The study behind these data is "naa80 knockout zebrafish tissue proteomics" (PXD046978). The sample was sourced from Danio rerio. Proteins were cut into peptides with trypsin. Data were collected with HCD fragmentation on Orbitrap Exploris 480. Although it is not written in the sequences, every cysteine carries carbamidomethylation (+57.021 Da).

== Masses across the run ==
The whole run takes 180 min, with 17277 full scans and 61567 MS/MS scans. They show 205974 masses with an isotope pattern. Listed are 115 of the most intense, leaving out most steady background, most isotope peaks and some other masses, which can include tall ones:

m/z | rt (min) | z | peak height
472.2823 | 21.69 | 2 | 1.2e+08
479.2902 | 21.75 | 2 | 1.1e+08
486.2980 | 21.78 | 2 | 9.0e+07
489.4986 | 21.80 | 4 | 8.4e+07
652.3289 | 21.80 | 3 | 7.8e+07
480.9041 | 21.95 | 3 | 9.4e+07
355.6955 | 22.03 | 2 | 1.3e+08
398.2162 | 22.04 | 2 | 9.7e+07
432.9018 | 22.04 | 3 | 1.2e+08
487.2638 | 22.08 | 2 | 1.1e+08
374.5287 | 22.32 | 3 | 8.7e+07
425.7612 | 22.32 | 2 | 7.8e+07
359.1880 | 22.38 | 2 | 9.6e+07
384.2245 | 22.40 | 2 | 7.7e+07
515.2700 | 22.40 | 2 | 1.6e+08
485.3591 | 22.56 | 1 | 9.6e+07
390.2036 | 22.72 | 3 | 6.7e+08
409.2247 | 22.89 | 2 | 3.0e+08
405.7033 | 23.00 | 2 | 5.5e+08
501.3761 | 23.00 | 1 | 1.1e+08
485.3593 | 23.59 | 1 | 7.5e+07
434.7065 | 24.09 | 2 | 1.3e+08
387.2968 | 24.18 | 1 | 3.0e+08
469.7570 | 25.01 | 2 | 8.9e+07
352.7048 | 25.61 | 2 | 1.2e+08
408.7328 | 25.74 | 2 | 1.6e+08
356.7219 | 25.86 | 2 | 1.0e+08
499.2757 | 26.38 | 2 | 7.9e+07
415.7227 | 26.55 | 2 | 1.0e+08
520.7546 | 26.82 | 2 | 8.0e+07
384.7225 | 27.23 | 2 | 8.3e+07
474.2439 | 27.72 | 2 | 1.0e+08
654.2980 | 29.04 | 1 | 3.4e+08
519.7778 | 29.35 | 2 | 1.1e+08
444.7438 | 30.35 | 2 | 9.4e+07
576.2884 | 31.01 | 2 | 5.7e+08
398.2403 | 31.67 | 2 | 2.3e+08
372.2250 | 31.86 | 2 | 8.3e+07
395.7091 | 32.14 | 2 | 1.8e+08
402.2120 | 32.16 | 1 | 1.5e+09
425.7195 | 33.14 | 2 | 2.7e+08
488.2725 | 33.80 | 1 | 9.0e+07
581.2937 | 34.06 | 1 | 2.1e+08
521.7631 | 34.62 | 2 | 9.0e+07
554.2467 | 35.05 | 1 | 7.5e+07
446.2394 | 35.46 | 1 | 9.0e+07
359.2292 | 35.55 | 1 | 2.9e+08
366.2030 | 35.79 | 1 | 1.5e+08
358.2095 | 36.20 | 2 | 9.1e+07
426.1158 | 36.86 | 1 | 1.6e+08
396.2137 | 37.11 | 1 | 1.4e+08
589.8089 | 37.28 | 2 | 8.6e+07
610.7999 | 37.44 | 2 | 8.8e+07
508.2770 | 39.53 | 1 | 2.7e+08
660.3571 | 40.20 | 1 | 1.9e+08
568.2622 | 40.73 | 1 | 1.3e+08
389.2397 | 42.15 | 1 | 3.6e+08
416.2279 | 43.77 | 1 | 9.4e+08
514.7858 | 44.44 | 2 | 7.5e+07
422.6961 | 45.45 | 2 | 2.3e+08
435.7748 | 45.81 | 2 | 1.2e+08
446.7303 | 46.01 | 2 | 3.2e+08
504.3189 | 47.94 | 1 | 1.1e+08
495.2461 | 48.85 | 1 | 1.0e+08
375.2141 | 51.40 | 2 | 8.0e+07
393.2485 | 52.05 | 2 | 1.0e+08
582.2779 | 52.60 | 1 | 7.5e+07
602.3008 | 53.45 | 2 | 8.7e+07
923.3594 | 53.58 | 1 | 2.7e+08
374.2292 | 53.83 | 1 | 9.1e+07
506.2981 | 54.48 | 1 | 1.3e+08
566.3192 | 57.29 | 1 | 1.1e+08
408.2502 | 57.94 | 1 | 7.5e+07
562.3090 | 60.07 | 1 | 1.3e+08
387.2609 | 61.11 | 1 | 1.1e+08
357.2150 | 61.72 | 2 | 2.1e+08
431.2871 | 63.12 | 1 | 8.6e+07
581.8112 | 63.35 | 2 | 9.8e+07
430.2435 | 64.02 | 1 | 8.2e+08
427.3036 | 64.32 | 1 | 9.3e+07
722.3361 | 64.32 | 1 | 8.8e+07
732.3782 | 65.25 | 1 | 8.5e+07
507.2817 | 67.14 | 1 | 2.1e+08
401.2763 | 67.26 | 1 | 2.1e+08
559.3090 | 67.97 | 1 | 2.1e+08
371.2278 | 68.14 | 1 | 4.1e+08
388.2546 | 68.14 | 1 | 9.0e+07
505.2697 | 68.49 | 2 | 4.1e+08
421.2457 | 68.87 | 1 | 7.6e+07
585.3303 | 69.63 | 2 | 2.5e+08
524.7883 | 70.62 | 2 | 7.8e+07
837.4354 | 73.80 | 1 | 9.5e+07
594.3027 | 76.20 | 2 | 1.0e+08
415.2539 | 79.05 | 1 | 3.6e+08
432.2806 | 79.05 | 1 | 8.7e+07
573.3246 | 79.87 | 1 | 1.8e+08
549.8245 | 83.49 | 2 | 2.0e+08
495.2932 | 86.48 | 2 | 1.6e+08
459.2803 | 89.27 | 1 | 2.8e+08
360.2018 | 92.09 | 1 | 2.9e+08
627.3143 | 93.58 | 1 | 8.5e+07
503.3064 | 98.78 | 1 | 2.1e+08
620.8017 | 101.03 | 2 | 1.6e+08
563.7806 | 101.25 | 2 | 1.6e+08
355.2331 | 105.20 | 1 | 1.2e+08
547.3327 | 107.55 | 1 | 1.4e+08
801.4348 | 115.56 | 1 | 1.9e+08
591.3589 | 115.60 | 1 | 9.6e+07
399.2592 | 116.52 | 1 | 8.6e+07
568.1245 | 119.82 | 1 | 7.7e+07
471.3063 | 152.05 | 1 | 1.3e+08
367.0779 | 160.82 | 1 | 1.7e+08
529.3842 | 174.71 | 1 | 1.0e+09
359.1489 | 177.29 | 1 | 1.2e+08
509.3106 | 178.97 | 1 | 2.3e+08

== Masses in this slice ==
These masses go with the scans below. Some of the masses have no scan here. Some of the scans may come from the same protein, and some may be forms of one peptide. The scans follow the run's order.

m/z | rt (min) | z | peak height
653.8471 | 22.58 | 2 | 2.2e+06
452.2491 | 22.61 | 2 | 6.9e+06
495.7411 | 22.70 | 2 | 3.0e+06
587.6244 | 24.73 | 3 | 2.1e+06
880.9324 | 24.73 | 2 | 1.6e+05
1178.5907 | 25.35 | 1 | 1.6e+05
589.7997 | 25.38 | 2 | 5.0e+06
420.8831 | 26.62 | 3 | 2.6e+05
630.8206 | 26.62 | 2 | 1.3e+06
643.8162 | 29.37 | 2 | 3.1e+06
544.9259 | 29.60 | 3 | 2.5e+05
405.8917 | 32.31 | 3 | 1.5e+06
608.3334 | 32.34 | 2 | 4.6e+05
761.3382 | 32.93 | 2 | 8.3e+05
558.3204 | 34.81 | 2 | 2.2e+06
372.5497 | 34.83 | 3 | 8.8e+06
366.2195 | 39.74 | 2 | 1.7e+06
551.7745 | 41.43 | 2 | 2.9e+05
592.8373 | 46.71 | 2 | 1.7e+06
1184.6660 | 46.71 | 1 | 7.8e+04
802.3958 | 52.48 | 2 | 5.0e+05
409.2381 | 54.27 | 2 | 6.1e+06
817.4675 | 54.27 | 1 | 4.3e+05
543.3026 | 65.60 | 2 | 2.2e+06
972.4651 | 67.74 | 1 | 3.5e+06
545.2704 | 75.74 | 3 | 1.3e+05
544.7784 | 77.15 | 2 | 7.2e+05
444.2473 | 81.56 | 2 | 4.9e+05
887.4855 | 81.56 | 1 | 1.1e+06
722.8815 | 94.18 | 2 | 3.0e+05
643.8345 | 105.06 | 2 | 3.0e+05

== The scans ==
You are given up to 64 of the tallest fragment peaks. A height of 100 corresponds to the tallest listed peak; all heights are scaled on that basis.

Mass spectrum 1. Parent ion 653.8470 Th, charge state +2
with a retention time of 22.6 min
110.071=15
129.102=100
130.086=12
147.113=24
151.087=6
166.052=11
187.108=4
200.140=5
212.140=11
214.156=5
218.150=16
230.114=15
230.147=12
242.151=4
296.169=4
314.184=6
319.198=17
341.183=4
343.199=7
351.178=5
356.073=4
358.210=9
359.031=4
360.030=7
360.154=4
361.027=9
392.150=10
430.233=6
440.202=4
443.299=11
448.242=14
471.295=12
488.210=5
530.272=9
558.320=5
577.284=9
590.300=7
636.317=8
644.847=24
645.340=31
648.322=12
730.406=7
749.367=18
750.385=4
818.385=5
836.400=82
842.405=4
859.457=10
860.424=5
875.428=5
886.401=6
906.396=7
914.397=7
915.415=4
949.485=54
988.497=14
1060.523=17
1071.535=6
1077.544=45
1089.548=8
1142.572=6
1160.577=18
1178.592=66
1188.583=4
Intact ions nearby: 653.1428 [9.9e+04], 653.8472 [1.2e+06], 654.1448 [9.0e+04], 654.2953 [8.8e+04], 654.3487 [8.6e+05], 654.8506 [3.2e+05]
Assignment: KTQISTAEETAK, probability 99%
From: Uncharacterized protein si:ch211-14a17.10 isoform X1 (si:ch211-14a17.10, A0AC58HQF3)
Interpreted peaks:
m/z 147.113: y_1 +K
m/z 218.150: y_2 +A
m/z 319.198: y_3 +T
m/z 448.242: y_4 +E
m/z 577.284: y_5 +E
m/z 648.322: y_6 +A
m/z 749.367: y_7 +T
m/z 836.400: y_8 +S
m/z 949.485: y_9 +I
m/z 1077.544: y_10 +Q
m/z 1178.592: y_11 +T
m/z 230.147: b_2 +KT
m/z 358.210: b_3 +Q
m/z 471.295: b_4 +I
m/z 558.320: b_5 +S
m/z 730.406: b_7 +TA
m/z 859.457: b_8 +E
m/z 430.233: b_8++
m/z 988.497: b_9 +E
m/z 1089.548: b_10 +T
m/z 1160.577: b_11 +A
m/z 129.102: y_1-H2O
m/z 130.086: y_1-NH3
m/z 200.140: y_2-H2O
m/z 818.385: y_8-H2O
m/z 1060.523: y_10-NH3
m/z 530.272: y_10-H2O++
m/z 212.140: b_2-H2O
m/z 341.183: b_3-NH3
m/z 1071.535: b_10-H2O
m/z 1142.572: b_11-H2O
m/z 443.299: a_4
m/z 644.847: parent-H2O++
m/z 645.340: parent-NH3++
m/z 214.156: int QI-CO
m/z 230.114: int TQ
m/z 242.151: int QI
m/z 343.199: int TQI

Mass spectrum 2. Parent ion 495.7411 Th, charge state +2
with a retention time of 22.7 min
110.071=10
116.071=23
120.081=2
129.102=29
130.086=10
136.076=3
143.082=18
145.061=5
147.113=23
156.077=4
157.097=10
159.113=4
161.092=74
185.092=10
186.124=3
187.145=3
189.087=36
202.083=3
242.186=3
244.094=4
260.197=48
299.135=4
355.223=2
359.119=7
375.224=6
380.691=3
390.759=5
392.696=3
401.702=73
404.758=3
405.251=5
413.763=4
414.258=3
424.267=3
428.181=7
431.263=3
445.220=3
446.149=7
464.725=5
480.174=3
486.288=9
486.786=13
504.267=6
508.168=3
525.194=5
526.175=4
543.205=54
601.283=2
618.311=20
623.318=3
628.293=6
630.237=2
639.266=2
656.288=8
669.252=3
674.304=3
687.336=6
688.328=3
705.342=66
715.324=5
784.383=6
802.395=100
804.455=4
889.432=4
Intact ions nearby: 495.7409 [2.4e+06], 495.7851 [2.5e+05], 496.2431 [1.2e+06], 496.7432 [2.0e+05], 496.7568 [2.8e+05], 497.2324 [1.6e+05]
Assignment: TSPSNEDLK, probability 99%
From: Uncharacterized protein si:ch211-14a17.10 isoform X1 (si:ch211-14a17.10, A0AC58HQF3)
Interpreted peaks:
m/z 147.113: y_1 +K
m/z 260.197: y_2 +L
m/z 375.224: y_3 +D
m/z 504.267: y_4 +E
m/z 618.311: y_5 +N
m/z 705.342: y_6 +S
m/z 802.395: y_7 +P
m/z 401.702: y_7++
m/z 889.432: y_8 +S
m/z 445.220: y_8++
m/z 189.087: b_2 +TS
m/z 129.102: y_1-H2O
m/z 130.086: y_1-NH3
m/z 242.186: y_2-H2O
m/z 601.283: y_5-NH3
m/z 687.336: y_6-H2O
m/z 784.383: y_7-H2O
m/z 392.696: y_7-H2O++
m/z 161.092: a_2
m/z 157.097: int SP-CO
m/z 185.092: int SP
m/z 202.083: int SN
m/z 244.094: int NE
m/z 299.135: int PSN
m/z 359.119: int NED
m/z 428.181: int PSNE
m/z 446.149: int SNED
m/z 543.205: int PSNED
m/z 656.288: int PSNEDL

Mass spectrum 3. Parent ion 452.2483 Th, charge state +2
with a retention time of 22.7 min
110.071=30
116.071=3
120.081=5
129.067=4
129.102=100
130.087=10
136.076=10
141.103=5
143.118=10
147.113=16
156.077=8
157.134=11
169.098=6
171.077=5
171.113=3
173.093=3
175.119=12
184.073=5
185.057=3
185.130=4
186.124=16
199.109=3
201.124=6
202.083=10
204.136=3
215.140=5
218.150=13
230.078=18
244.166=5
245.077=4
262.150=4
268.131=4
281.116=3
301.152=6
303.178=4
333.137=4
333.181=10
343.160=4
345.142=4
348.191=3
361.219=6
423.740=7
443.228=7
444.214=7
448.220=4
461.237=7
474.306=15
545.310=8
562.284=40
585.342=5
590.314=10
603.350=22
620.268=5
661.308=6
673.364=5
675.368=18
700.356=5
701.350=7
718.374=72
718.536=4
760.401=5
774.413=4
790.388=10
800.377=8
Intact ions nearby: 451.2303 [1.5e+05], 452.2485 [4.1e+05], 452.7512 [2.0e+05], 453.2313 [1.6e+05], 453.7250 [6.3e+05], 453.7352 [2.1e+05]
Assignment: GKDELVSR, probability 99%
From: Uncharacterized protein si:ch211-14a17.10 isoform X1 (si:ch211-14a17.10, A0AC58HQF3)
Interpreted peaks:
m/z 175.119: y_1 +R
m/z 262.150: y_2 +S
m/z 361.219: y_3 +V
m/z 474.306: y_4 +L
m/z 603.350: y_5 +E
m/z 718.374: y_6 +D
m/z 423.740: y_7++ +K
m/z 186.124: b_2 +GK
m/z 301.152: b_3 +D
m/z 585.342: y_5-H2O
m/z 700.356: y_6-H2O
m/z 701.350: y_6-NH3
m/z 169.098: b_2-NH3

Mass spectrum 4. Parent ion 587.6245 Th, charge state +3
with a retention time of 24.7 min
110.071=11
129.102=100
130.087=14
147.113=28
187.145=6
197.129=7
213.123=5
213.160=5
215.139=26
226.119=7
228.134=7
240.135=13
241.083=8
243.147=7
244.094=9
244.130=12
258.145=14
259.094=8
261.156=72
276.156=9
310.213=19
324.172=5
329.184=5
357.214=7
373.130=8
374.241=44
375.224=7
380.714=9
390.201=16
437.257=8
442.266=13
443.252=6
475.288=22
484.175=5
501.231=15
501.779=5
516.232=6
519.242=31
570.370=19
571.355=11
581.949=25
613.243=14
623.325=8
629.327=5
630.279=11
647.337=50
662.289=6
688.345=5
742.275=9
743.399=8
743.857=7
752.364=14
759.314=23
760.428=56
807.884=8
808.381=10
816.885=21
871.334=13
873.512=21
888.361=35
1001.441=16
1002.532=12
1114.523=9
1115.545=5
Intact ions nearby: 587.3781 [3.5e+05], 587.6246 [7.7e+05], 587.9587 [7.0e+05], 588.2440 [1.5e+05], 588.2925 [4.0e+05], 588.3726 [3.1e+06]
Assignment: KEEENEEILKENEK, probability 99%
From: Uncharacterized protein si:ch211-14a17.10 isoform X1 (si:ch211-14a17.10, A0AC58HQF3)
Interpreted peaks:
m/z 147.113: y_1 +K
m/z 276.156: y_2 +E
m/z 390.201: y_3 +N
m/z 519.242: y_4 +E
m/z 647.337: y_5 +K
m/z 324.172: y_5++
m/z 760.428: y_6 +L
m/z 380.714: y_6++
m/z 873.512: y_7 +I
m/z 437.257: y_7++
m/z 501.779: y_8++ +E
m/z 623.325: y_10++ +NE
m/z 752.364: y_12++ +EE
m/z 816.885: y_13++ +E
m/z 258.145: b_2 +KE
m/z 516.232: b_4 +EE
m/z 630.279: b_5 +N
m/z 759.314: b_6 +E
m/z 888.361: b_7 +E
m/z 1001.441: b_8 +I
m/z 501.231: b_8++
m/z 1114.523: b_9 +L
m/z 807.884: b_13++
m/z 129.102: y_1-H2O
m/z 130.087: y_1-NH3
m/z 629.327: y_5-H2O
m/z 743.399: y_6-NH3
m/z 743.857: y_12-NH3++
m/z 808.381: y_13-NH3++
m/z 240.135: b_2-H2O
m/z 613.243: b_5-NH3
m/z 871.334: b_7-NH3
m/z 581.949: parent-NH3+++
m/z 241.083: int EE-H2O
m/z 244.094: int EN
m/z 259.094: int EE

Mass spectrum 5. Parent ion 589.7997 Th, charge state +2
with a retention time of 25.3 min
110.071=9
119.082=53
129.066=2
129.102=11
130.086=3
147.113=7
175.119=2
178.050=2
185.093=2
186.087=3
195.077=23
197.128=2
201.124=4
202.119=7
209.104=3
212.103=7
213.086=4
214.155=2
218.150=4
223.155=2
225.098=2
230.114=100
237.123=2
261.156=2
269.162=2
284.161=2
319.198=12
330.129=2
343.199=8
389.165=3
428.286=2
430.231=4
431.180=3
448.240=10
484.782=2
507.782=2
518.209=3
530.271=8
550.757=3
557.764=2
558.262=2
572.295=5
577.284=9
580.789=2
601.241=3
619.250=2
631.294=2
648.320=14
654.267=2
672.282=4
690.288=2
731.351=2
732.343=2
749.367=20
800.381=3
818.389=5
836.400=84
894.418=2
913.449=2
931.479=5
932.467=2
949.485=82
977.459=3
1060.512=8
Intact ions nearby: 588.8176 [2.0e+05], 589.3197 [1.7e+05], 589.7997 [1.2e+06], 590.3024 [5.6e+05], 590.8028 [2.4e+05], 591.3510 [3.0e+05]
Compared with scan 1, the neutral mass is about 128.09 Da lighter. Shared peaks include scan 1's y_2, y_3, y_4, y_5, y_6, y_7, y_8 and y_9. Shifted by that mass: scan 1's b_3 to 230.114 (b_2 here), b_4 to 343.199 (b_3 here), b_5 to 430.231 (b_4 here), b_8 to 731.351 (b_7 here).
Assignment: TQISTAEETAK, probability 99%
From: Uncharacterized protein si:ch211-14a17.10 isoform X1 (si:ch211-14a17.10, A0AC58HQF3)
Interpreted peaks:
m/z 147.113: y_1 +K
m/z 218.150: y_2 +A
m/z 319.198: y_3 +T
m/z 448.240: y_4 +E
m/z 577.284: y_5 +E
m/z 648.320: y_6 +A
m/z 749.367: y_7 +T
m/z 836.400: y_8 +S
m/z 949.485: y_9 +I
m/z 230.114: b_2 +TQ
m/z 343.199: b_3 +I
m/z 430.231: b_4 +S
m/z 731.351: b_7 +TAE
m/z 129.102: y_1-H2O
m/z 130.086: y_1-NH3
m/z 201.124: y_2-NH3
m/z 631.294: y_6-NH3
m/z 732.343: y_7-NH3
m/z 818.389: y_8-H2O
m/z 931.479: y_9-H2O
m/z 1060.512: y_10-NH3
m/z 530.271: y_10-H2O++
m/z 212.103: b_2-H2O
m/z 213.086: b_2-NH3
m/z 202.119: a_2
m/z 580.789: parent-H2O++
m/z 330.129: int AEE
m/z 389.165: int STAE
m/z 431.180: int TAEE

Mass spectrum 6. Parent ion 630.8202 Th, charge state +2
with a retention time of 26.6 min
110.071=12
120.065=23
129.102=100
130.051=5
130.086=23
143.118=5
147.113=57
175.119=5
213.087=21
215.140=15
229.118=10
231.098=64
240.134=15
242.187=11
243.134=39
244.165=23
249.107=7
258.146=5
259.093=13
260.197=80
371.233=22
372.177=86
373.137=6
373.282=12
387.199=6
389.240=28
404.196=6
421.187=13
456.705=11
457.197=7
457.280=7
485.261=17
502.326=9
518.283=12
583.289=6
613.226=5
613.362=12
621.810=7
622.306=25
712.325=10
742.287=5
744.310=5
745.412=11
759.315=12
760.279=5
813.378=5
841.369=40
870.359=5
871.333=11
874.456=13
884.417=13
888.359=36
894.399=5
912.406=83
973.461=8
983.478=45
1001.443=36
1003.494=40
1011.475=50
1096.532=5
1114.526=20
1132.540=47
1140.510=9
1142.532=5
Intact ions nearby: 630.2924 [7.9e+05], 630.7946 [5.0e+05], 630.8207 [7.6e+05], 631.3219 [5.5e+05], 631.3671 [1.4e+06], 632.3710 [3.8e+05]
Against scan 4, the neutral mass is about 500.23 Da lighter. The peaks in common include scan 4's b_2, b_6, b_7, b_8, b_9 and y_1. Shifted by that mass: that scan's y_6 to 260.197 (y_2 here), y_7 to 373.282 (y_3 here).
Assignment: KEEENEEILK, probability 99%
From: Uncharacterized protein si:ch211-14a17.10 isoform X1 (si:ch211-14a17.10, A0AC58HQF3)
Interpreted peaks:
m/z 147.113: y_1 +K
m/z 260.197: y_2 +L
m/z 373.282: y_3 +I
m/z 502.326: y_4 +E
m/z 745.412: y_6 +NE
m/z 874.456: y_7 +E
m/z 1003.494: y_8 +E
m/z 1132.540: y_9 +E
m/z 258.146: b_2 +KE
m/z 759.315: b_6
m/z 888.359: b_7 +E
m/z 1001.443: b_8 +I
m/z 1114.526: b_9 +L
m/z 129.102: y_1-H2O
m/z 130.086: y_1-NH3
m/z 242.187: y_2-H2O
m/z 613.362: y_5-H2O
m/z 240.134: b_2-H2O
m/z 742.287: b_6-NH3
m/z 871.333: b_7-NH3
m/z 621.810: parent-H2O++
m/z 622.306: parent-NH3++
m/z 372.177: int EEI
m/z 373.137: int EEN
m/z 485.261: int EEIL

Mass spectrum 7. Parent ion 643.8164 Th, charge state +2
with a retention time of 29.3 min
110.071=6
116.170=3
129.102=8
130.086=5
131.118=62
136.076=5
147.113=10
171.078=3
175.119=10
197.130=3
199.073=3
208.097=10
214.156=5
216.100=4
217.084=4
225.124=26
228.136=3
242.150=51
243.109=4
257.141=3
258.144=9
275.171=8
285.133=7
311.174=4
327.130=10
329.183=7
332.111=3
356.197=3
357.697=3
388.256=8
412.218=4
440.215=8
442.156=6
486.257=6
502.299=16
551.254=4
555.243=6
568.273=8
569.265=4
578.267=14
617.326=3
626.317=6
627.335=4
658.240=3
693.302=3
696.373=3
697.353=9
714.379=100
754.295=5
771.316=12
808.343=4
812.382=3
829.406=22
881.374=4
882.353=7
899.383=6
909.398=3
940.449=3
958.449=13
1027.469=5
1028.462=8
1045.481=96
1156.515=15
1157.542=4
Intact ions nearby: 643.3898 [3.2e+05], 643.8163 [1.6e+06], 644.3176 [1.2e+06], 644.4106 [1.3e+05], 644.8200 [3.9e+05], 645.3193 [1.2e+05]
Assignment: LQSEDPDNLQK, probability 99%
From: Uncharacterized protein si:ch211-14a17.10 isoform X1 (si:ch211-14a17.10, A0AC58HQF3)
Interpreted peaks:
m/z 147.113: y_1 +K
m/z 275.171: y_2 +Q
m/z 388.256: y_3 +L
m/z 502.299: y_4 +N
m/z 617.326: y_5 +D
m/z 714.379: y_6 +P
m/z 357.697: y_6++
m/z 829.406: y_7 +D
m/z 958.449: y_8 +E
m/z 1045.481: y_9 +S
m/z 242.150: b_2 +LQ
m/z 329.183: b_3 +S
m/z 899.383: b_8
m/z 129.102: y_1-H2O
m/z 130.086: y_1-NH3
m/z 258.144: y_2-NH3
m/z 696.373: y_6-H2O
m/z 697.353: y_6-NH3
m/z 812.382: y_7-NH3
m/z 1027.469: y_9-H2O
m/z 1028.462: y_9-NH3
m/z 1156.515: y_10-NH3
m/z 578.267: y_10-H2O++
m/z 225.124: b_2-NH3
m/z 311.174: b_3-H2O
m/z 440.215: b_4-H2O
m/z 555.243: b_5-H2O
m/z 882.353: b_8-NH3
m/z 214.156: a_2
m/z 199.073: int SE-H2O
m/z 216.100: int QS
m/z 217.084: int SE
m/z 228.136: int NL
m/z 327.130: int PDN
m/z 332.111: int SED
m/z 442.156: int DPDN
m/z 568.273: int PDNLQ

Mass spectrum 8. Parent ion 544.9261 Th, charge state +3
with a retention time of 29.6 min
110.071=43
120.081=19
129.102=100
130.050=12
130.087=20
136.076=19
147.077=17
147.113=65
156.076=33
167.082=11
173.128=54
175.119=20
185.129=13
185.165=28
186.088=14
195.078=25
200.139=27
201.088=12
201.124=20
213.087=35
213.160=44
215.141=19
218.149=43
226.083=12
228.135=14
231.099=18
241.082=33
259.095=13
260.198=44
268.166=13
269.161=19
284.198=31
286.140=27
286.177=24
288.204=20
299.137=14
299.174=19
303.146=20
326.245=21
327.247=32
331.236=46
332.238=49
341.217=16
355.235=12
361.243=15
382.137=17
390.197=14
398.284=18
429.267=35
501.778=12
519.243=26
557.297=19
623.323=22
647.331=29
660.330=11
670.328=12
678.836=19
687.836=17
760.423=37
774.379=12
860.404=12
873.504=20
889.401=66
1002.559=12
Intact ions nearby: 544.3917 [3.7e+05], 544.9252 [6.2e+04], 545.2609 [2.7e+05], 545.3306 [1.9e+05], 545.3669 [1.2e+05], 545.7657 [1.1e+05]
Relative to scan 4, this peptide measures about 128.10 Da lighter. The peaks in common include scan 4's y_1, y_3, y_4, y_5, y_6, y_7, y_8++ and y_10++.
Assignment: EEENEEILKENEK, probability 99%
From: Uncharacterized protein si:ch211-14a17.10 isoform X1 (si:ch211-14a17.10, A0AC58HQF3)
Interpreted peaks:
m/z 147.113: y_1 +K
m/z 390.197: y_3 +NE
m/z 519.243: y_4 +E
m/z 647.331: y_5 +K
m/z 760.423: y_6 +L
m/z 873.504: y_7 +I
m/z 1002.559: y_8 +E
m/z 501.778: y_8++
m/z 623.323: y_10++ +NE
m/z 687.836: y_11++ +E
m/z 259.095: b_2 +EE
m/z 129.102: y_1-H2O
m/z 130.087: y_1-NH3
m/z 557.297: y_9-H2O++
m/z 678.836: y_11-H2O++
m/z 241.082: b_2-H2O
m/z 231.099: a_2

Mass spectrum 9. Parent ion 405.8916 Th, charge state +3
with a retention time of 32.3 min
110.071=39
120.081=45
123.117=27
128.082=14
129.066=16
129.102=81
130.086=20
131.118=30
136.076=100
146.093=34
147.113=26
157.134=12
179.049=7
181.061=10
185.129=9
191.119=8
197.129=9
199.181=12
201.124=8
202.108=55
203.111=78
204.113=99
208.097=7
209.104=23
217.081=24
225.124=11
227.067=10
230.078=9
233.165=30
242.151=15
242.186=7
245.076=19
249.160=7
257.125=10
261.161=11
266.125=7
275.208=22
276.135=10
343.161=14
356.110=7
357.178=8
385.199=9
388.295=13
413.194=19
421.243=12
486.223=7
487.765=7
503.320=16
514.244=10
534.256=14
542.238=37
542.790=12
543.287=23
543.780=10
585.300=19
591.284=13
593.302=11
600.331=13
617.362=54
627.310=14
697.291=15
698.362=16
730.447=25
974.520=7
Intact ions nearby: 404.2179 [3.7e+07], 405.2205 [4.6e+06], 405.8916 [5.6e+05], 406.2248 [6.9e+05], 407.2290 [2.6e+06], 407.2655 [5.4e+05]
Assignment: LQDEINDLKK, probability 99%
From: Uncharacterized protein si:ch211-14a17.10 isoform X1 (si:ch211-14a17.10, A0AC58HQF3)
Interpreted peaks:
m/z 147.113: y_1 +K
m/z 275.208: y_2 +K
m/z 388.295: y_3 +L
m/z 503.320: y_4 +D
m/z 617.362: y_5 +N
m/z 730.447: y_6 +I
m/z 974.520: y_8 +DE
m/z 487.765: y_8++
m/z 242.151: b_2 +LQ
m/z 357.178: b_3 +D
m/z 486.223: b_4 +E
m/z 129.102: y_1-H2O
m/z 130.086: y_1-NH3
m/z 600.331: y_5-NH3
m/z 421.243: y_7-H2O++
m/z 542.790: y_9-H2O++
m/z 225.124: b_2-NH3
m/z 343.161: int IND

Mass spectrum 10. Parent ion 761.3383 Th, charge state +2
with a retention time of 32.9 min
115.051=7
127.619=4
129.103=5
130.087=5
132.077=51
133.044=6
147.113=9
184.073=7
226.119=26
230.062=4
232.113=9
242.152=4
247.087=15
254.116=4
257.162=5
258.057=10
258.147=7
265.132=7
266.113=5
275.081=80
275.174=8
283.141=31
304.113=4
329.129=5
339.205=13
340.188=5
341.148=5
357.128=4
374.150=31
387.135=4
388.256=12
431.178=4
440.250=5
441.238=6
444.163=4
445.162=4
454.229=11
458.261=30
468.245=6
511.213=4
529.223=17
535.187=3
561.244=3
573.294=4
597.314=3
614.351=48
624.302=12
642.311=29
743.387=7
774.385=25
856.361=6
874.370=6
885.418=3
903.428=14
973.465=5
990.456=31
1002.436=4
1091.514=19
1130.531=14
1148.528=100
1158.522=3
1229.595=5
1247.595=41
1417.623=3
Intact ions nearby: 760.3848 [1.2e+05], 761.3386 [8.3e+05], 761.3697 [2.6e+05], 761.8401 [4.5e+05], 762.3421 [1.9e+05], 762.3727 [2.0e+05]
Assignment: NCVGTSECPELQK, probability 99%
From: Uncharacterized protein si:ch211-14a17.10 isoform X1 (si:ch211-14a17.10, A0AC58HQF3)
Interpreted peaks:
m/z 147.113: y_1 +K
m/z 275.174: y_2 +Q
m/z 388.256: y_3 +L
m/z 614.351: y_5 +PE
m/z 774.385: y_6 +C
m/z 903.428: y_7 +E
m/z 990.456: y_8 +S
m/z 1091.514: y_9 +T
m/z 1148.528: y_10 +G
m/z 1247.595: y_11 +V
m/z 624.302: y_11++
m/z 275.081: b_2 +NC
m/z 374.150: b_3 +V
m/z 129.103: y_1-H2O
m/z 130.087: y_1-NH3
m/z 257.162: y_2-H2O
m/z 258.147: y_2-NH3
m/z 885.418: y_7-H2O
m/z 1229.595: y_11-H2O
m/z 258.057: b_2-NH3
m/z 357.128: b_3-NH3
m/z 247.087: a_2
m/z 242.152: int LQ
m/z 340.188: int PEL
m/z 387.135: int ECP
m/z 468.245: int PELQ
m/z 133.044: immonium C(cam)

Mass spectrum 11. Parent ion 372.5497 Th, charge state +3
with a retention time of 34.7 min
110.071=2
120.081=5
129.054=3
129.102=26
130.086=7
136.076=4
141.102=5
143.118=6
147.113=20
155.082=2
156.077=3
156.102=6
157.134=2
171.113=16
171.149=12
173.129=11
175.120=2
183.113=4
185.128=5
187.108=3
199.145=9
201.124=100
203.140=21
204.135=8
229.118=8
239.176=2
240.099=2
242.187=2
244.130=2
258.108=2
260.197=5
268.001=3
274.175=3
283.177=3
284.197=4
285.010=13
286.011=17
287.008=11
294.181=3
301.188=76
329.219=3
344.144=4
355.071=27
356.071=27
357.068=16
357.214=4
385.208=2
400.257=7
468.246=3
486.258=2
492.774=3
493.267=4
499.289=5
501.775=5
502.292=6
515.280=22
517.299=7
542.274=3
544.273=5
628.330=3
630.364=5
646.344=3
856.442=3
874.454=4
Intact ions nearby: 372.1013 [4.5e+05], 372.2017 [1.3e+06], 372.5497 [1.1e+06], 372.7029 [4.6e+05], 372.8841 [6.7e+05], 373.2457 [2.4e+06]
Assignment: IKDLEEQLK, probability 90%
From: Uncharacterized protein si:ch211-14a17.10 isoform X1 (si:ch211-14a17.10, A0AC58HQF3)
Interpreted peaks:
m/z 147.113: y_1 +K
m/z 260.197: y_2 +L
m/z 517.299: y_4 +EQ
m/z 646.344: y_5 +E
m/z 874.454: y_7 +DL
m/z 501.775: y_8++ +K
m/z 242.187: b_2 +IK
m/z 357.214: b_3 +D
m/z 856.442: b_7
m/z 129.102: y_1-H2O
m/z 130.086: y_1-NH3
m/z 499.289: y_4-H2O
m/z 628.330: y_5-H2O
m/z 492.774: y_8-H2O++
m/z 493.267: y_8-NH3++
m/z 329.219: a_3

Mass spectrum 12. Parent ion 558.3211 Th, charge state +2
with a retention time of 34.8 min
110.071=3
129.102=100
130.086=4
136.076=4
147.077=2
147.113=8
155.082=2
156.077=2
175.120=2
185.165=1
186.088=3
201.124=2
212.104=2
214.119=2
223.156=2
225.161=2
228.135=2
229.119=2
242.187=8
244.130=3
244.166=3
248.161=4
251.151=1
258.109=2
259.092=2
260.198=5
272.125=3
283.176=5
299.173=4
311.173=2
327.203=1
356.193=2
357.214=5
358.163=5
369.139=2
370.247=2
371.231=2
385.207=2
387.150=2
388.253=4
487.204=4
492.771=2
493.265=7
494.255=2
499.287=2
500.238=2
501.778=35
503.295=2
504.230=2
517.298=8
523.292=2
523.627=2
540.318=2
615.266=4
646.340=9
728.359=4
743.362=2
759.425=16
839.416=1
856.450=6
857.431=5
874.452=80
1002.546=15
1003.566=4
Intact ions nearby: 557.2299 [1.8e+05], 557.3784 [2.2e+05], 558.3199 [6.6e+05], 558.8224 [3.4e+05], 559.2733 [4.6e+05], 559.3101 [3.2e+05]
The same neutral mass as scan 11, in a different charge state and at about the same time. The peaks in common include that scan's b_3, b_7, y_1, y_2, y_4, y_5, y_7 and y_8++.
Assignment: IKDLEEQLK, probability 99%
From: Uncharacterized protein si:ch211-14a17.10 isoform X1 (si:ch211-14a17.10, A0AC58HQF3)
Interpreted peaks:
m/z 147.113: y_1 +K
m/z 260.198: y_2 +L
m/z 388.253: y_3 +Q
m/z 517.298: y_4 +E
m/z 646.340: y_5 +E
m/z 759.425: y_6 +L
m/z 874.452: y_7 +D
m/z 1002.546: y_8 +K
m/z 501.778: y_8++
m/z 242.187: b_2 +IK
m/z 357.214: b_3 +D
m/z 856.450: b_7
m/z 129.102: y_1-H2O
m/z 130.086: y_1-NH3
m/z 370.247: y_3-H2O
m/z 371.231: y_3-NH3
m/z 499.287: y_4-H2O
m/z 857.431: y_7-NH3
m/z 492.771: y_8-H2O++
m/z 493.265: y_8-NH3++
m/z 225.161: b_2-NH3
m/z 839.416: b_7-NH3
m/z 201.124: int DL-CO
m/z 229.119: int DL
m/z 244.130: int KD
m/z 258.109: int EQ
m/z 259.092: int EE
m/z 358.163: int DLE
m/z 369.139: int EEQ-H2O
m/z 387.150: int EEQ
m/z 487.204: int DLEE
m/z 500.238: int LEEQ

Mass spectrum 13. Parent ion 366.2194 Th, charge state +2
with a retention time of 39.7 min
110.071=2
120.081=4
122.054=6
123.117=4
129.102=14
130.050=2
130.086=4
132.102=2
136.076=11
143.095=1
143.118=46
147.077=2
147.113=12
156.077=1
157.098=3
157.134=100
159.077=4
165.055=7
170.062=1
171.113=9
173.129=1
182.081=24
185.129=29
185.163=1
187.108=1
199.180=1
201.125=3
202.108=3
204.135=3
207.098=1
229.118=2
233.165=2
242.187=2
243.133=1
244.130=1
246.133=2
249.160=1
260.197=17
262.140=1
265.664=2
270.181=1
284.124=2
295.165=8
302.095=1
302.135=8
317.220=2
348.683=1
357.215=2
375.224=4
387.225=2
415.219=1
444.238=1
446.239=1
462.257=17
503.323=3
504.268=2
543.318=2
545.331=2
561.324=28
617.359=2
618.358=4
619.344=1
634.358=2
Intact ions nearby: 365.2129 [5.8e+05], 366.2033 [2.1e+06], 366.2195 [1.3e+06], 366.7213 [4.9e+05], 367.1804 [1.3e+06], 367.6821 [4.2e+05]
Assignment: GLVSDLK, probability 75% / another sequence or form, probability 25%
From: Uncharacterized protein si:ch211-14a17.10 isoform X1 (si:ch211-14a17.10, A0AC58HQF3), if the peptide is right
Interpreted peaks:
m/z 147.113: y_1 +K
m/z 260.197: y_2 +L
m/z 375.224: y_3 +D
m/z 462.257: y_4 +S
m/z 561.324: y_5 +V
m/z 171.113: b_2 +GL
m/z 270.181: b_3 +V
m/z 357.215: b_4 +S
m/z 129.102: y_1-H2O
m/z 130.086: y_1-NH3
m/z 543.318: y_5-H2O
m/z 143.118: a_2
m/z 242.187: a_3
m/z 284.124: int VSD-H2O
m/z 302.135: int VSD
m/z 415.219: int LVSD

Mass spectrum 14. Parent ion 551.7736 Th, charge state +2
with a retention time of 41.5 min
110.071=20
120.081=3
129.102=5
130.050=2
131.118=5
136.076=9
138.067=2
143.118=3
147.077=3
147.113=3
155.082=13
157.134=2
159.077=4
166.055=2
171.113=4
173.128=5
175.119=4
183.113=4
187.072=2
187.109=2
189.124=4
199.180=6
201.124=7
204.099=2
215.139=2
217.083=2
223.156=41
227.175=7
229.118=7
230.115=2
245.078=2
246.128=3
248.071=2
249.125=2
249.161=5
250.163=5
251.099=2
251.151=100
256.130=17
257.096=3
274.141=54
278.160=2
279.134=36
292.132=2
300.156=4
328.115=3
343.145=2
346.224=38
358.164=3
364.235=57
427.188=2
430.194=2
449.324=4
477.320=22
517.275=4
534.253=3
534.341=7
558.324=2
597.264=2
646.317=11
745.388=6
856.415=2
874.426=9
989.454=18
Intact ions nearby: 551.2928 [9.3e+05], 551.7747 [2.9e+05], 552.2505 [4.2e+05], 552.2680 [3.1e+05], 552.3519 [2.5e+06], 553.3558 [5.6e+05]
Assignment: IDEVENLDR, probability 90%
From: Uncharacterized protein si:ch211-14a17.10 isoform X1 (si:ch211-14a17.10, A0AC58HQF3)
Interpreted peaks:
m/z 175.119: y_1 +R
m/z 517.275: y_4 +NLD
m/z 646.317: y_5 +E
m/z 745.388: y_6 +V
m/z 874.426: y_7 +E
m/z 989.454: y_8 +D
m/z 229.118: b_2 +ID
m/z 358.164: b_3 +E
m/z 856.415: y_7-H2O
m/z 201.124: a_2

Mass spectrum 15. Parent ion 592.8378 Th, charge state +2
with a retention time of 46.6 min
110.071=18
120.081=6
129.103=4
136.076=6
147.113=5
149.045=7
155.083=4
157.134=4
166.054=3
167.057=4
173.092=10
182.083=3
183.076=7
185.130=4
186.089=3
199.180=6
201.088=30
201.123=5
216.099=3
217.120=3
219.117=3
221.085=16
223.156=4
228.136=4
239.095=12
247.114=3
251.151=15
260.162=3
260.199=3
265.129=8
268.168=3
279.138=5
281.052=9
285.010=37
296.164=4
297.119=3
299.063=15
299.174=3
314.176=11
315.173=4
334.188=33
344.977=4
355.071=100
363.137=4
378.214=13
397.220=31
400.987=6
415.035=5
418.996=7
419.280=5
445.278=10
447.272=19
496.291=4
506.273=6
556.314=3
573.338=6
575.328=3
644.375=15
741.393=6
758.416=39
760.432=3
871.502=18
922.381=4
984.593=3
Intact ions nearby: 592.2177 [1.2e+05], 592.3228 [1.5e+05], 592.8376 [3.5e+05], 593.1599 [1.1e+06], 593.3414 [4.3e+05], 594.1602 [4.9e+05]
Assignment: EALINAQGQIK, probability 99%
From: Uncharacterized protein si:ch211-14a17.10 isoform X1 (si:ch211-14a17.10, A0AC58HQF3)
Interpreted peaks:
m/z 147.113: y_1 +K
m/z 260.199: y_2 +I
m/z 445.278: y_4 +GQ
m/z 573.338: y_5 +Q
m/z 644.375: y_6 +A
m/z 758.416: y_7 +N
m/z 871.502: y_8 +I
m/z 984.593: y_9 +L
m/z 201.088: b_2 +EA
m/z 314.176: b_3 +L
m/z 129.103: y_1-H2O
m/z 556.314: y_5-NH3
m/z 741.393: y_7-NH3
m/z 183.076: b_2-H2O
m/z 296.164: b_3-H2O
m/z 173.092: a_2
m/z 299.174: int INA

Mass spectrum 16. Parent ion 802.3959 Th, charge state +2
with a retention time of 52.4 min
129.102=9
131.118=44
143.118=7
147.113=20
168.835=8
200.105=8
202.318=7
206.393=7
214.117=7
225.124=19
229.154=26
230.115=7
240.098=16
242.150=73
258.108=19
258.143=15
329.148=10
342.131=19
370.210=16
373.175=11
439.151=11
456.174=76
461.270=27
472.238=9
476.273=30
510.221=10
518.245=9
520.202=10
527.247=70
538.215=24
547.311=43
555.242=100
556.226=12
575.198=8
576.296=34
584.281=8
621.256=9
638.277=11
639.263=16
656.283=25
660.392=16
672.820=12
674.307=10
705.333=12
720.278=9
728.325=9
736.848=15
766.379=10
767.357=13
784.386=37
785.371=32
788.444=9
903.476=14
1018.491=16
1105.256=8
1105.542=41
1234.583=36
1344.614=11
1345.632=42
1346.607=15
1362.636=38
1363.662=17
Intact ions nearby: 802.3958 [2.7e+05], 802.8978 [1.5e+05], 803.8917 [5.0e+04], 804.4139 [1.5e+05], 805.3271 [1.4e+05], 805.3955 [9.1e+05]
Assignment: LQQESDDQIASLEK, probability 99%
From: Uncharacterized protein si:ch211-14a17.10 isoform X1 (si:ch211-14a17.10, A0AC58HQF3)
Interpreted peaks:
m/z 147.113: y_1 +K
m/z 476.273: y_4 +SLE
m/z 547.311: y_5 +A
m/z 660.392: y_6 +I
m/z 788.444: y_7 +Q
m/z 903.476: y_8 +D
m/z 1018.491: y_9 +D
m/z 1105.542: y_10 +S
m/z 1234.583: y_11 +E
m/z 1362.636: y_12 +Q
m/z 242.150: b_2 +LQ
m/z 370.210: b_3 +Q
m/z 129.102: y_1-H2O
m/z 258.143: y_2-H2O
m/z 1344.614: y_12-H2O
m/z 1345.632: y_12-NH3
m/z 672.820: y_12-H2O++
m/z 736.848: y_13-H2O++
m/z 225.124: b_2-NH3

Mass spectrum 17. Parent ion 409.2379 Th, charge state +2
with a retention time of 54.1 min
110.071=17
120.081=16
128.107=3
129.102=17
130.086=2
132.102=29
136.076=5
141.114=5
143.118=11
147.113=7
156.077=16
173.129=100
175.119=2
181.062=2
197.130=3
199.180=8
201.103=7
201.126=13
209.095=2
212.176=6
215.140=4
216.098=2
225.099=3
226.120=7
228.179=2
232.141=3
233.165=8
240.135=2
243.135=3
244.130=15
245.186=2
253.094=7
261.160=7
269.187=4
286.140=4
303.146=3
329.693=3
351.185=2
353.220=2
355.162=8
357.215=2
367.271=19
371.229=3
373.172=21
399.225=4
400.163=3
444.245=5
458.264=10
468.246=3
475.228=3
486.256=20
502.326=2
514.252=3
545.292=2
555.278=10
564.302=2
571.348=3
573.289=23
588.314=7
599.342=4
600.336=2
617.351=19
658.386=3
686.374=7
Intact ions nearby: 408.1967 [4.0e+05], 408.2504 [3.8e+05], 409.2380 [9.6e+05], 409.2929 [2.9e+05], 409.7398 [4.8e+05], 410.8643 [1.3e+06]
Assignment: SLDKEIL, probability 95%
From: Uncharacterized protein si:ch211-14a17.10 isoform X1 (si:ch211-14a17.10, A0AC58HQF3)
Interpreted peaks:
m/z 132.102: y_1 +L
m/z 245.186: y_2 +I
m/z 502.326: y_4 +KE
m/z 617.351: y_5 +D
m/z 201.126: b_2 +SL
m/z 444.245: b_4 +DK
m/z 573.289: b_5 +E
m/z 686.374: b_6 +I
m/z 599.342: y_5-H2O
m/z 555.278: b_5-H2O
m/z 173.129: a_2
m/z 545.292: a_5
m/z 353.220: int KEI-H2O
m/z 355.162: int DKE-H2O
m/z 357.215: int LDK
m/z 371.229: int KEI
m/z 373.172: int DKE
m/z 486.256: int LDKE

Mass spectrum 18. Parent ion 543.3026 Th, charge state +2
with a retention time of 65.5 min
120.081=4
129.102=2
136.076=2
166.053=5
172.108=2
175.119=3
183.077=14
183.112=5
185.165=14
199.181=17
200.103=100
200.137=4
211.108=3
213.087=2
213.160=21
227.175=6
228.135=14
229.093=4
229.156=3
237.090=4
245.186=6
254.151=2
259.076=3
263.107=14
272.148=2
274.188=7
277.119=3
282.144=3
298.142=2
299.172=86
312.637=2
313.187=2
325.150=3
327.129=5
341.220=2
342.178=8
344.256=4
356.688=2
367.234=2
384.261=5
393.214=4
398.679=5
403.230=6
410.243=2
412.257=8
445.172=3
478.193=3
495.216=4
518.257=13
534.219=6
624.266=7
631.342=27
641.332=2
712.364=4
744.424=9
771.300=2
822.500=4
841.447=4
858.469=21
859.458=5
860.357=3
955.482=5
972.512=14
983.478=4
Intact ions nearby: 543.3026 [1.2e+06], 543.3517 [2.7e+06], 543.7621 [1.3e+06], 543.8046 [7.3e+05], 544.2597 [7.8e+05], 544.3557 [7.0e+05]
Assignment: INNLIDEVR, probability 99%
From: Uncharacterized protein si:ch211-14a17.10 isoform X1 (si:ch211-14a17.10, A0AC58HQF3)
Interpreted peaks:
m/z 175.119: y_1 +R
m/z 274.188: y_2 +V
m/z 403.230: y_3 +E
m/z 518.257: y_4 +D
m/z 631.342: y_5 +I
m/z 744.424: y_6 +L
m/z 858.469: y_7 +N
m/z 972.512: y_8 +N
m/z 228.135: b_2 +IN
m/z 342.178: b_3 +N
m/z 841.447: y_7-NH3
m/z 955.482: y_8-NH3
m/z 211.108: b_2-NH3
m/z 325.150: b_3-NH3
m/z 200.137: a_2
m/z 341.220: int NLI

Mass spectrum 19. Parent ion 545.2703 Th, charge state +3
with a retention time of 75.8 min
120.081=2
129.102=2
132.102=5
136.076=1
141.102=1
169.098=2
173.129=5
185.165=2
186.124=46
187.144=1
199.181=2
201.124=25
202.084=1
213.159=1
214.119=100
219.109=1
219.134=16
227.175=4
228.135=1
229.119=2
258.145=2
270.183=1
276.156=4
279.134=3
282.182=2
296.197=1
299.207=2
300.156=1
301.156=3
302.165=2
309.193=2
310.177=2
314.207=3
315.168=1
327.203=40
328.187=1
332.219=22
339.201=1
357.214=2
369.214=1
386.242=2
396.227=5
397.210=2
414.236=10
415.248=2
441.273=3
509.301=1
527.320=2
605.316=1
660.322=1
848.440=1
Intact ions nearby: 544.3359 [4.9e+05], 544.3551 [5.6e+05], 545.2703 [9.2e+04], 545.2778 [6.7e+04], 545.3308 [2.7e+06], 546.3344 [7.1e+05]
Assignment: NSLNDEIDKITDEK, probability 80% / another sequence or form, probability 20%
From: Uncharacterized protein si:ch211-14a17.10 isoform X1 (si:ch211-14a17.10, A0AC58HQF3), if the peptide is right
Interpreted peaks:
m/z 276.156: y_2 +EK
m/z 605.316: y_5 +ITD
m/z 848.440: y_7 +DK
m/z 660.322: y_11++
m/z 202.084: b_2 +NS
m/z 315.168: b_3 +L
m/z 129.102: y_1-H2O
m/z 258.145: y_2-H2O

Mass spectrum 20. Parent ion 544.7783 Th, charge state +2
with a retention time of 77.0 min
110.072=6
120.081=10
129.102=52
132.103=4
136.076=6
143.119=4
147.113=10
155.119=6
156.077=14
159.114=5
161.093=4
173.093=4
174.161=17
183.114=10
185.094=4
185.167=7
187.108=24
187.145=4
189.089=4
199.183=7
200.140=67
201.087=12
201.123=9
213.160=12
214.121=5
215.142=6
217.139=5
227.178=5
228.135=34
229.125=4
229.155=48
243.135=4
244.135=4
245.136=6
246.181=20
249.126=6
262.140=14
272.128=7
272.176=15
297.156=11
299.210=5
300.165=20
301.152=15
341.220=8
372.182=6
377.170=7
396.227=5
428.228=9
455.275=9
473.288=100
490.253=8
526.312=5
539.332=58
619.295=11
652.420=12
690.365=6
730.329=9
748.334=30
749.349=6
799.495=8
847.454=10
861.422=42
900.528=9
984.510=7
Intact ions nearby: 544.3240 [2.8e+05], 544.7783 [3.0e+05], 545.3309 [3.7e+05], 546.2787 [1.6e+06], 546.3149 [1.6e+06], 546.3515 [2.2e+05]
Assignment: NLIEELDDK, probability 99%
From: Uncharacterized protein si:ch211-14a17.10 isoform X1 (si:ch211-14a17.10, A0AC58HQF3)
Interpreted peaks:
m/z 147.113: y_1 +K
m/z 262.140: y_2 +D
m/z 377.170: y_3 +D
m/z 490.253: y_4 +L
m/z 619.295: y_5 +E
m/z 748.334: y_6 +E
m/z 861.422: y_7 +I
m/z 228.135: b_2 +NL
m/z 341.220: b_3 +I
m/z 129.102: y_1-H2O
m/z 730.329: y_6-H2O
m/z 200.140: a_2

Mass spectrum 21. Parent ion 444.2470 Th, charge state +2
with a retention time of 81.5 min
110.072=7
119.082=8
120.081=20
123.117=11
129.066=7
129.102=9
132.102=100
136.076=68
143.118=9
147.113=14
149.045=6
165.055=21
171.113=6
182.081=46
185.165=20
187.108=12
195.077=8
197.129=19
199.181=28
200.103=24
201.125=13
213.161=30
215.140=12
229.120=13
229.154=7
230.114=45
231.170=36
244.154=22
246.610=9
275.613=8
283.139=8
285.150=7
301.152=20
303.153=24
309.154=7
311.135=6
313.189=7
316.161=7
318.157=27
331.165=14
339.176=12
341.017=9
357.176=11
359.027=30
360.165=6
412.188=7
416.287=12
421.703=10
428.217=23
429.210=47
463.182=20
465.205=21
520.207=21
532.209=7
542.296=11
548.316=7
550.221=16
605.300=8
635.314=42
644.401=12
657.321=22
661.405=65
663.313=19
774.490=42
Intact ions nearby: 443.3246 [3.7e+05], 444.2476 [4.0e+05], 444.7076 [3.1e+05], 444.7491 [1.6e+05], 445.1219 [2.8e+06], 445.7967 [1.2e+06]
Assignment: TQAQIDVI, probability 99%
From: Uncharacterized protein si:ch211-14a17.10 isoform X1 (si:ch211-14a17.10, A0AC58HQF3)
Interpreted peaks:
m/z 132.102: y_1 +I
m/z 231.170: y_2 +V
m/z 230.114: b_2 +TQ
m/z 301.152: b_3 +A
m/z 429.210: b_4 +Q
m/z 542.296: b_5 +I
m/z 657.321: b_6 +D
m/z 213.161: y_2-H2O
m/z 283.139: b_3-H2O
m/z 412.188: b_4-NH3
m/z 313.189: int AQI
m/z 357.176: int QID
m/z 428.217: int AQID

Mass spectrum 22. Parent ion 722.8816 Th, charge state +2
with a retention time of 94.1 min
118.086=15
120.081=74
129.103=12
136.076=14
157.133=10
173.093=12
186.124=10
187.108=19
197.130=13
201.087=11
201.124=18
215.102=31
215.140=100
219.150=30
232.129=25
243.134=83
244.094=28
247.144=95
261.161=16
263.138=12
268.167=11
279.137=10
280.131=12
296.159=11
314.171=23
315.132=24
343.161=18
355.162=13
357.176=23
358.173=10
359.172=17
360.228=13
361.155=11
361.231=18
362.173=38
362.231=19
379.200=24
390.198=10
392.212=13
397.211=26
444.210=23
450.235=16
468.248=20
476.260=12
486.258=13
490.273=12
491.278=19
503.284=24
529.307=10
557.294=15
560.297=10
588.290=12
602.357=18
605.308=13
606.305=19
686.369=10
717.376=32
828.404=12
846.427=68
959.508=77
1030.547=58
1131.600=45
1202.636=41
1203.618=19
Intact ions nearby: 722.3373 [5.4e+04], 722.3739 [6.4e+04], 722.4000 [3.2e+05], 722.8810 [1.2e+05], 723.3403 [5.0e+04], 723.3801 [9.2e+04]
Assignment: ELATAIEDVNELK, probability 99%
From: Uncharacterized protein si:ch211-14a17.10 isoform X1 (si:ch211-14a17.10, A0AC58HQF3)
Interpreted peaks:
m/z 503.284: y_4
m/z 602.357: y_5 +V
m/z 717.376: y_6 +D
m/z 846.427: y_7 +E
m/z 959.508: y_8 +I
m/z 1030.547: y_9 +A
m/z 1131.600: y_10 +T
m/z 1202.636: y_11 +A
m/z 243.134: b_2 +EL
m/z 314.171: b_3 +A
m/z 486.258: b_5 +TA
m/z 129.103: y_1-H2O
m/z 828.404: y_7-H2O
m/z 557.294: y_10-H2O++
m/z 296.159: b_3-H2O
m/z 397.211: b_4-H2O
m/z 468.248: b_5-H2O
m/z 215.140: a_2
m/z 173.093: int AT
m/z 187.108: int DV-CO
m/z 215.102: int DV
m/z 244.094: int NE
m/z 343.161: int VNE
m/z 357.176: int NEL

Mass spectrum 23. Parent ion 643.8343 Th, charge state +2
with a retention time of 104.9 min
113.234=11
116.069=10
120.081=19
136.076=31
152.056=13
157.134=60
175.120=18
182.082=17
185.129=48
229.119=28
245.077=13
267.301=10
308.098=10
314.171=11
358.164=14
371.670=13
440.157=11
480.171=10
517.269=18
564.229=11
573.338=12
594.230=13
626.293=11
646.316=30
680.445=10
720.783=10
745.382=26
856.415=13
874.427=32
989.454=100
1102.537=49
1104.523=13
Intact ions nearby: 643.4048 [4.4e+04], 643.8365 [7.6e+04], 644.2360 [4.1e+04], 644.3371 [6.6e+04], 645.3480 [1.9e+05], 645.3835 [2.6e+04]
Against scan 14, the neutral mass is about 184.12 Da heavier. Recurring here: that scan's y_1, y_4, y_5, y_6, y_7 and y_8.
Assignment: ALIDEVENLDR, probability 99%
From: Uncharacterized protein si:ch211-14a17.10 isoform X1 (si:ch211-14a17.10, A0AC58HQF3)
Interpreted peaks:
m/z 175.120: y_1 +R
m/z 517.269: y_4 +NLD
m/z 646.316: y_5 +E
m/z 745.382: y_6 +V
m/z 874.427: y_7 +E
m/z 989.454: y_8 +D
m/z 1102.537: y_9 +I
m/z 185.129: b_2 +AL
m/z 856.415: y_7-H2O
m/z 157.134: a_2
m/z 229.119: int ID
m/z 245.077: int DE

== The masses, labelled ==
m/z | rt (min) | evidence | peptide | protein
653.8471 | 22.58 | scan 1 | KTQISTAEETAK | si:ch211-14a17.10
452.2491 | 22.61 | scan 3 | GKDELVSR | si:ch211-14a17.10
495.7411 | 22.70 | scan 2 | TSPSNEDLK | si:ch211-14a17.10
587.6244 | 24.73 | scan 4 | KEEENEEILKENEK | si:ch211-14a17.10
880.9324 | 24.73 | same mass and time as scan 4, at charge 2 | KEEENEEILKENEK | si:ch211-14a17.10
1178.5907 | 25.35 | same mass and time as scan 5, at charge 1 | TQISTAEETAK | si:ch211-14a17.10
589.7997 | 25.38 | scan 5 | TQISTAEETAK | si:ch211-14a17.10
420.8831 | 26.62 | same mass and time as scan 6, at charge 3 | KEEENEEILK | si:ch211-14a17.10
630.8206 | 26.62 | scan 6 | KEEENEEILK | si:ch211-14a17.10
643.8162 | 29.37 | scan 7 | LQSEDPDNLQK | si:ch211-14a17.10
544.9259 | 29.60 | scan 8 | EEENEEILKENEK | si:ch211-14a17.10
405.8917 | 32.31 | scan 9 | LQDEINDLKK | si:ch211-14a17.10
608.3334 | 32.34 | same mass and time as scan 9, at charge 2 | LQDEINDLKK | si:ch211-14a17.10
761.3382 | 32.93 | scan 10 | NCVGTSECPELQK | si:ch211-14a17.10
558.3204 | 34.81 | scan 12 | IKDLEEQLK | si:ch211-14a17.10
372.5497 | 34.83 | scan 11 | IKDLEEQLK | si:ch211-14a17.10
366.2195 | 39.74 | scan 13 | GLVSDLK (uncertain) | si:ch211-14a17.10, if the peptide is right
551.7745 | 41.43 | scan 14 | IDEVENLDR | si:ch211-14a17.10
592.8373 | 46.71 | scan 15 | EALINAQGQIK | si:ch211-14a17.10
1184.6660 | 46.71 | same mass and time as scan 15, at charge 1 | EALINAQGQIK | si:ch211-14a17.10
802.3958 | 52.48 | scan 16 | LQQESDDQIASLEK | si:ch211-14a17.10
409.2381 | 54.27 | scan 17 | SLDKEIL | si:ch211-14a17.10
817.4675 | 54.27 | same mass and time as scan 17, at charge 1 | SLDKEIL | si:ch211-14a17.10
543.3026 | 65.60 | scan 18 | INNLIDEVR | si:ch211-14a17.10
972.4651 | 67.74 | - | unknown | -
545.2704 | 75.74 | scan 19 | NSLNDEIDKITDEK (uncertain) | si:ch211-14a17.10, if the peptide is right
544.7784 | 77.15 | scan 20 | NLIEELDDK | si:ch211-14a17.10
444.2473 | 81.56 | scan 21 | TQAQIDVI | si:ch211-14a17.10
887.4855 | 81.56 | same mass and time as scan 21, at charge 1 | TQAQIDVI | si:ch211-14a17.10
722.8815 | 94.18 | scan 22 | ELATAIEDVNELK | si:ch211-14a17.10
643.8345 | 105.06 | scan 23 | ALIDEVENLDR | si:ch211-14a17.10

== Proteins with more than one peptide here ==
- Scans 1, 2, 3, 4, 5, 6, 7, 8, 9, 10, 11, 12, 14, 15, 16, 17, 18, 20, 21, 22 and 23: 20 peptides of Uncharacterized protein si:ch211-14a17.10 isoform X1 (si:ch211-14a17.10, A0AC58HQF3). These scans cover residues 228-235, 269-275, 314-321, 331-341, 430-438, 478-488, 498-506, 560-572, 586-597, 600-608, 635-643, 670-683, 687-699, 728-738, 898-911 and 1071-1080 of its 1344 residues. Scans 13 and 19 may belong here too.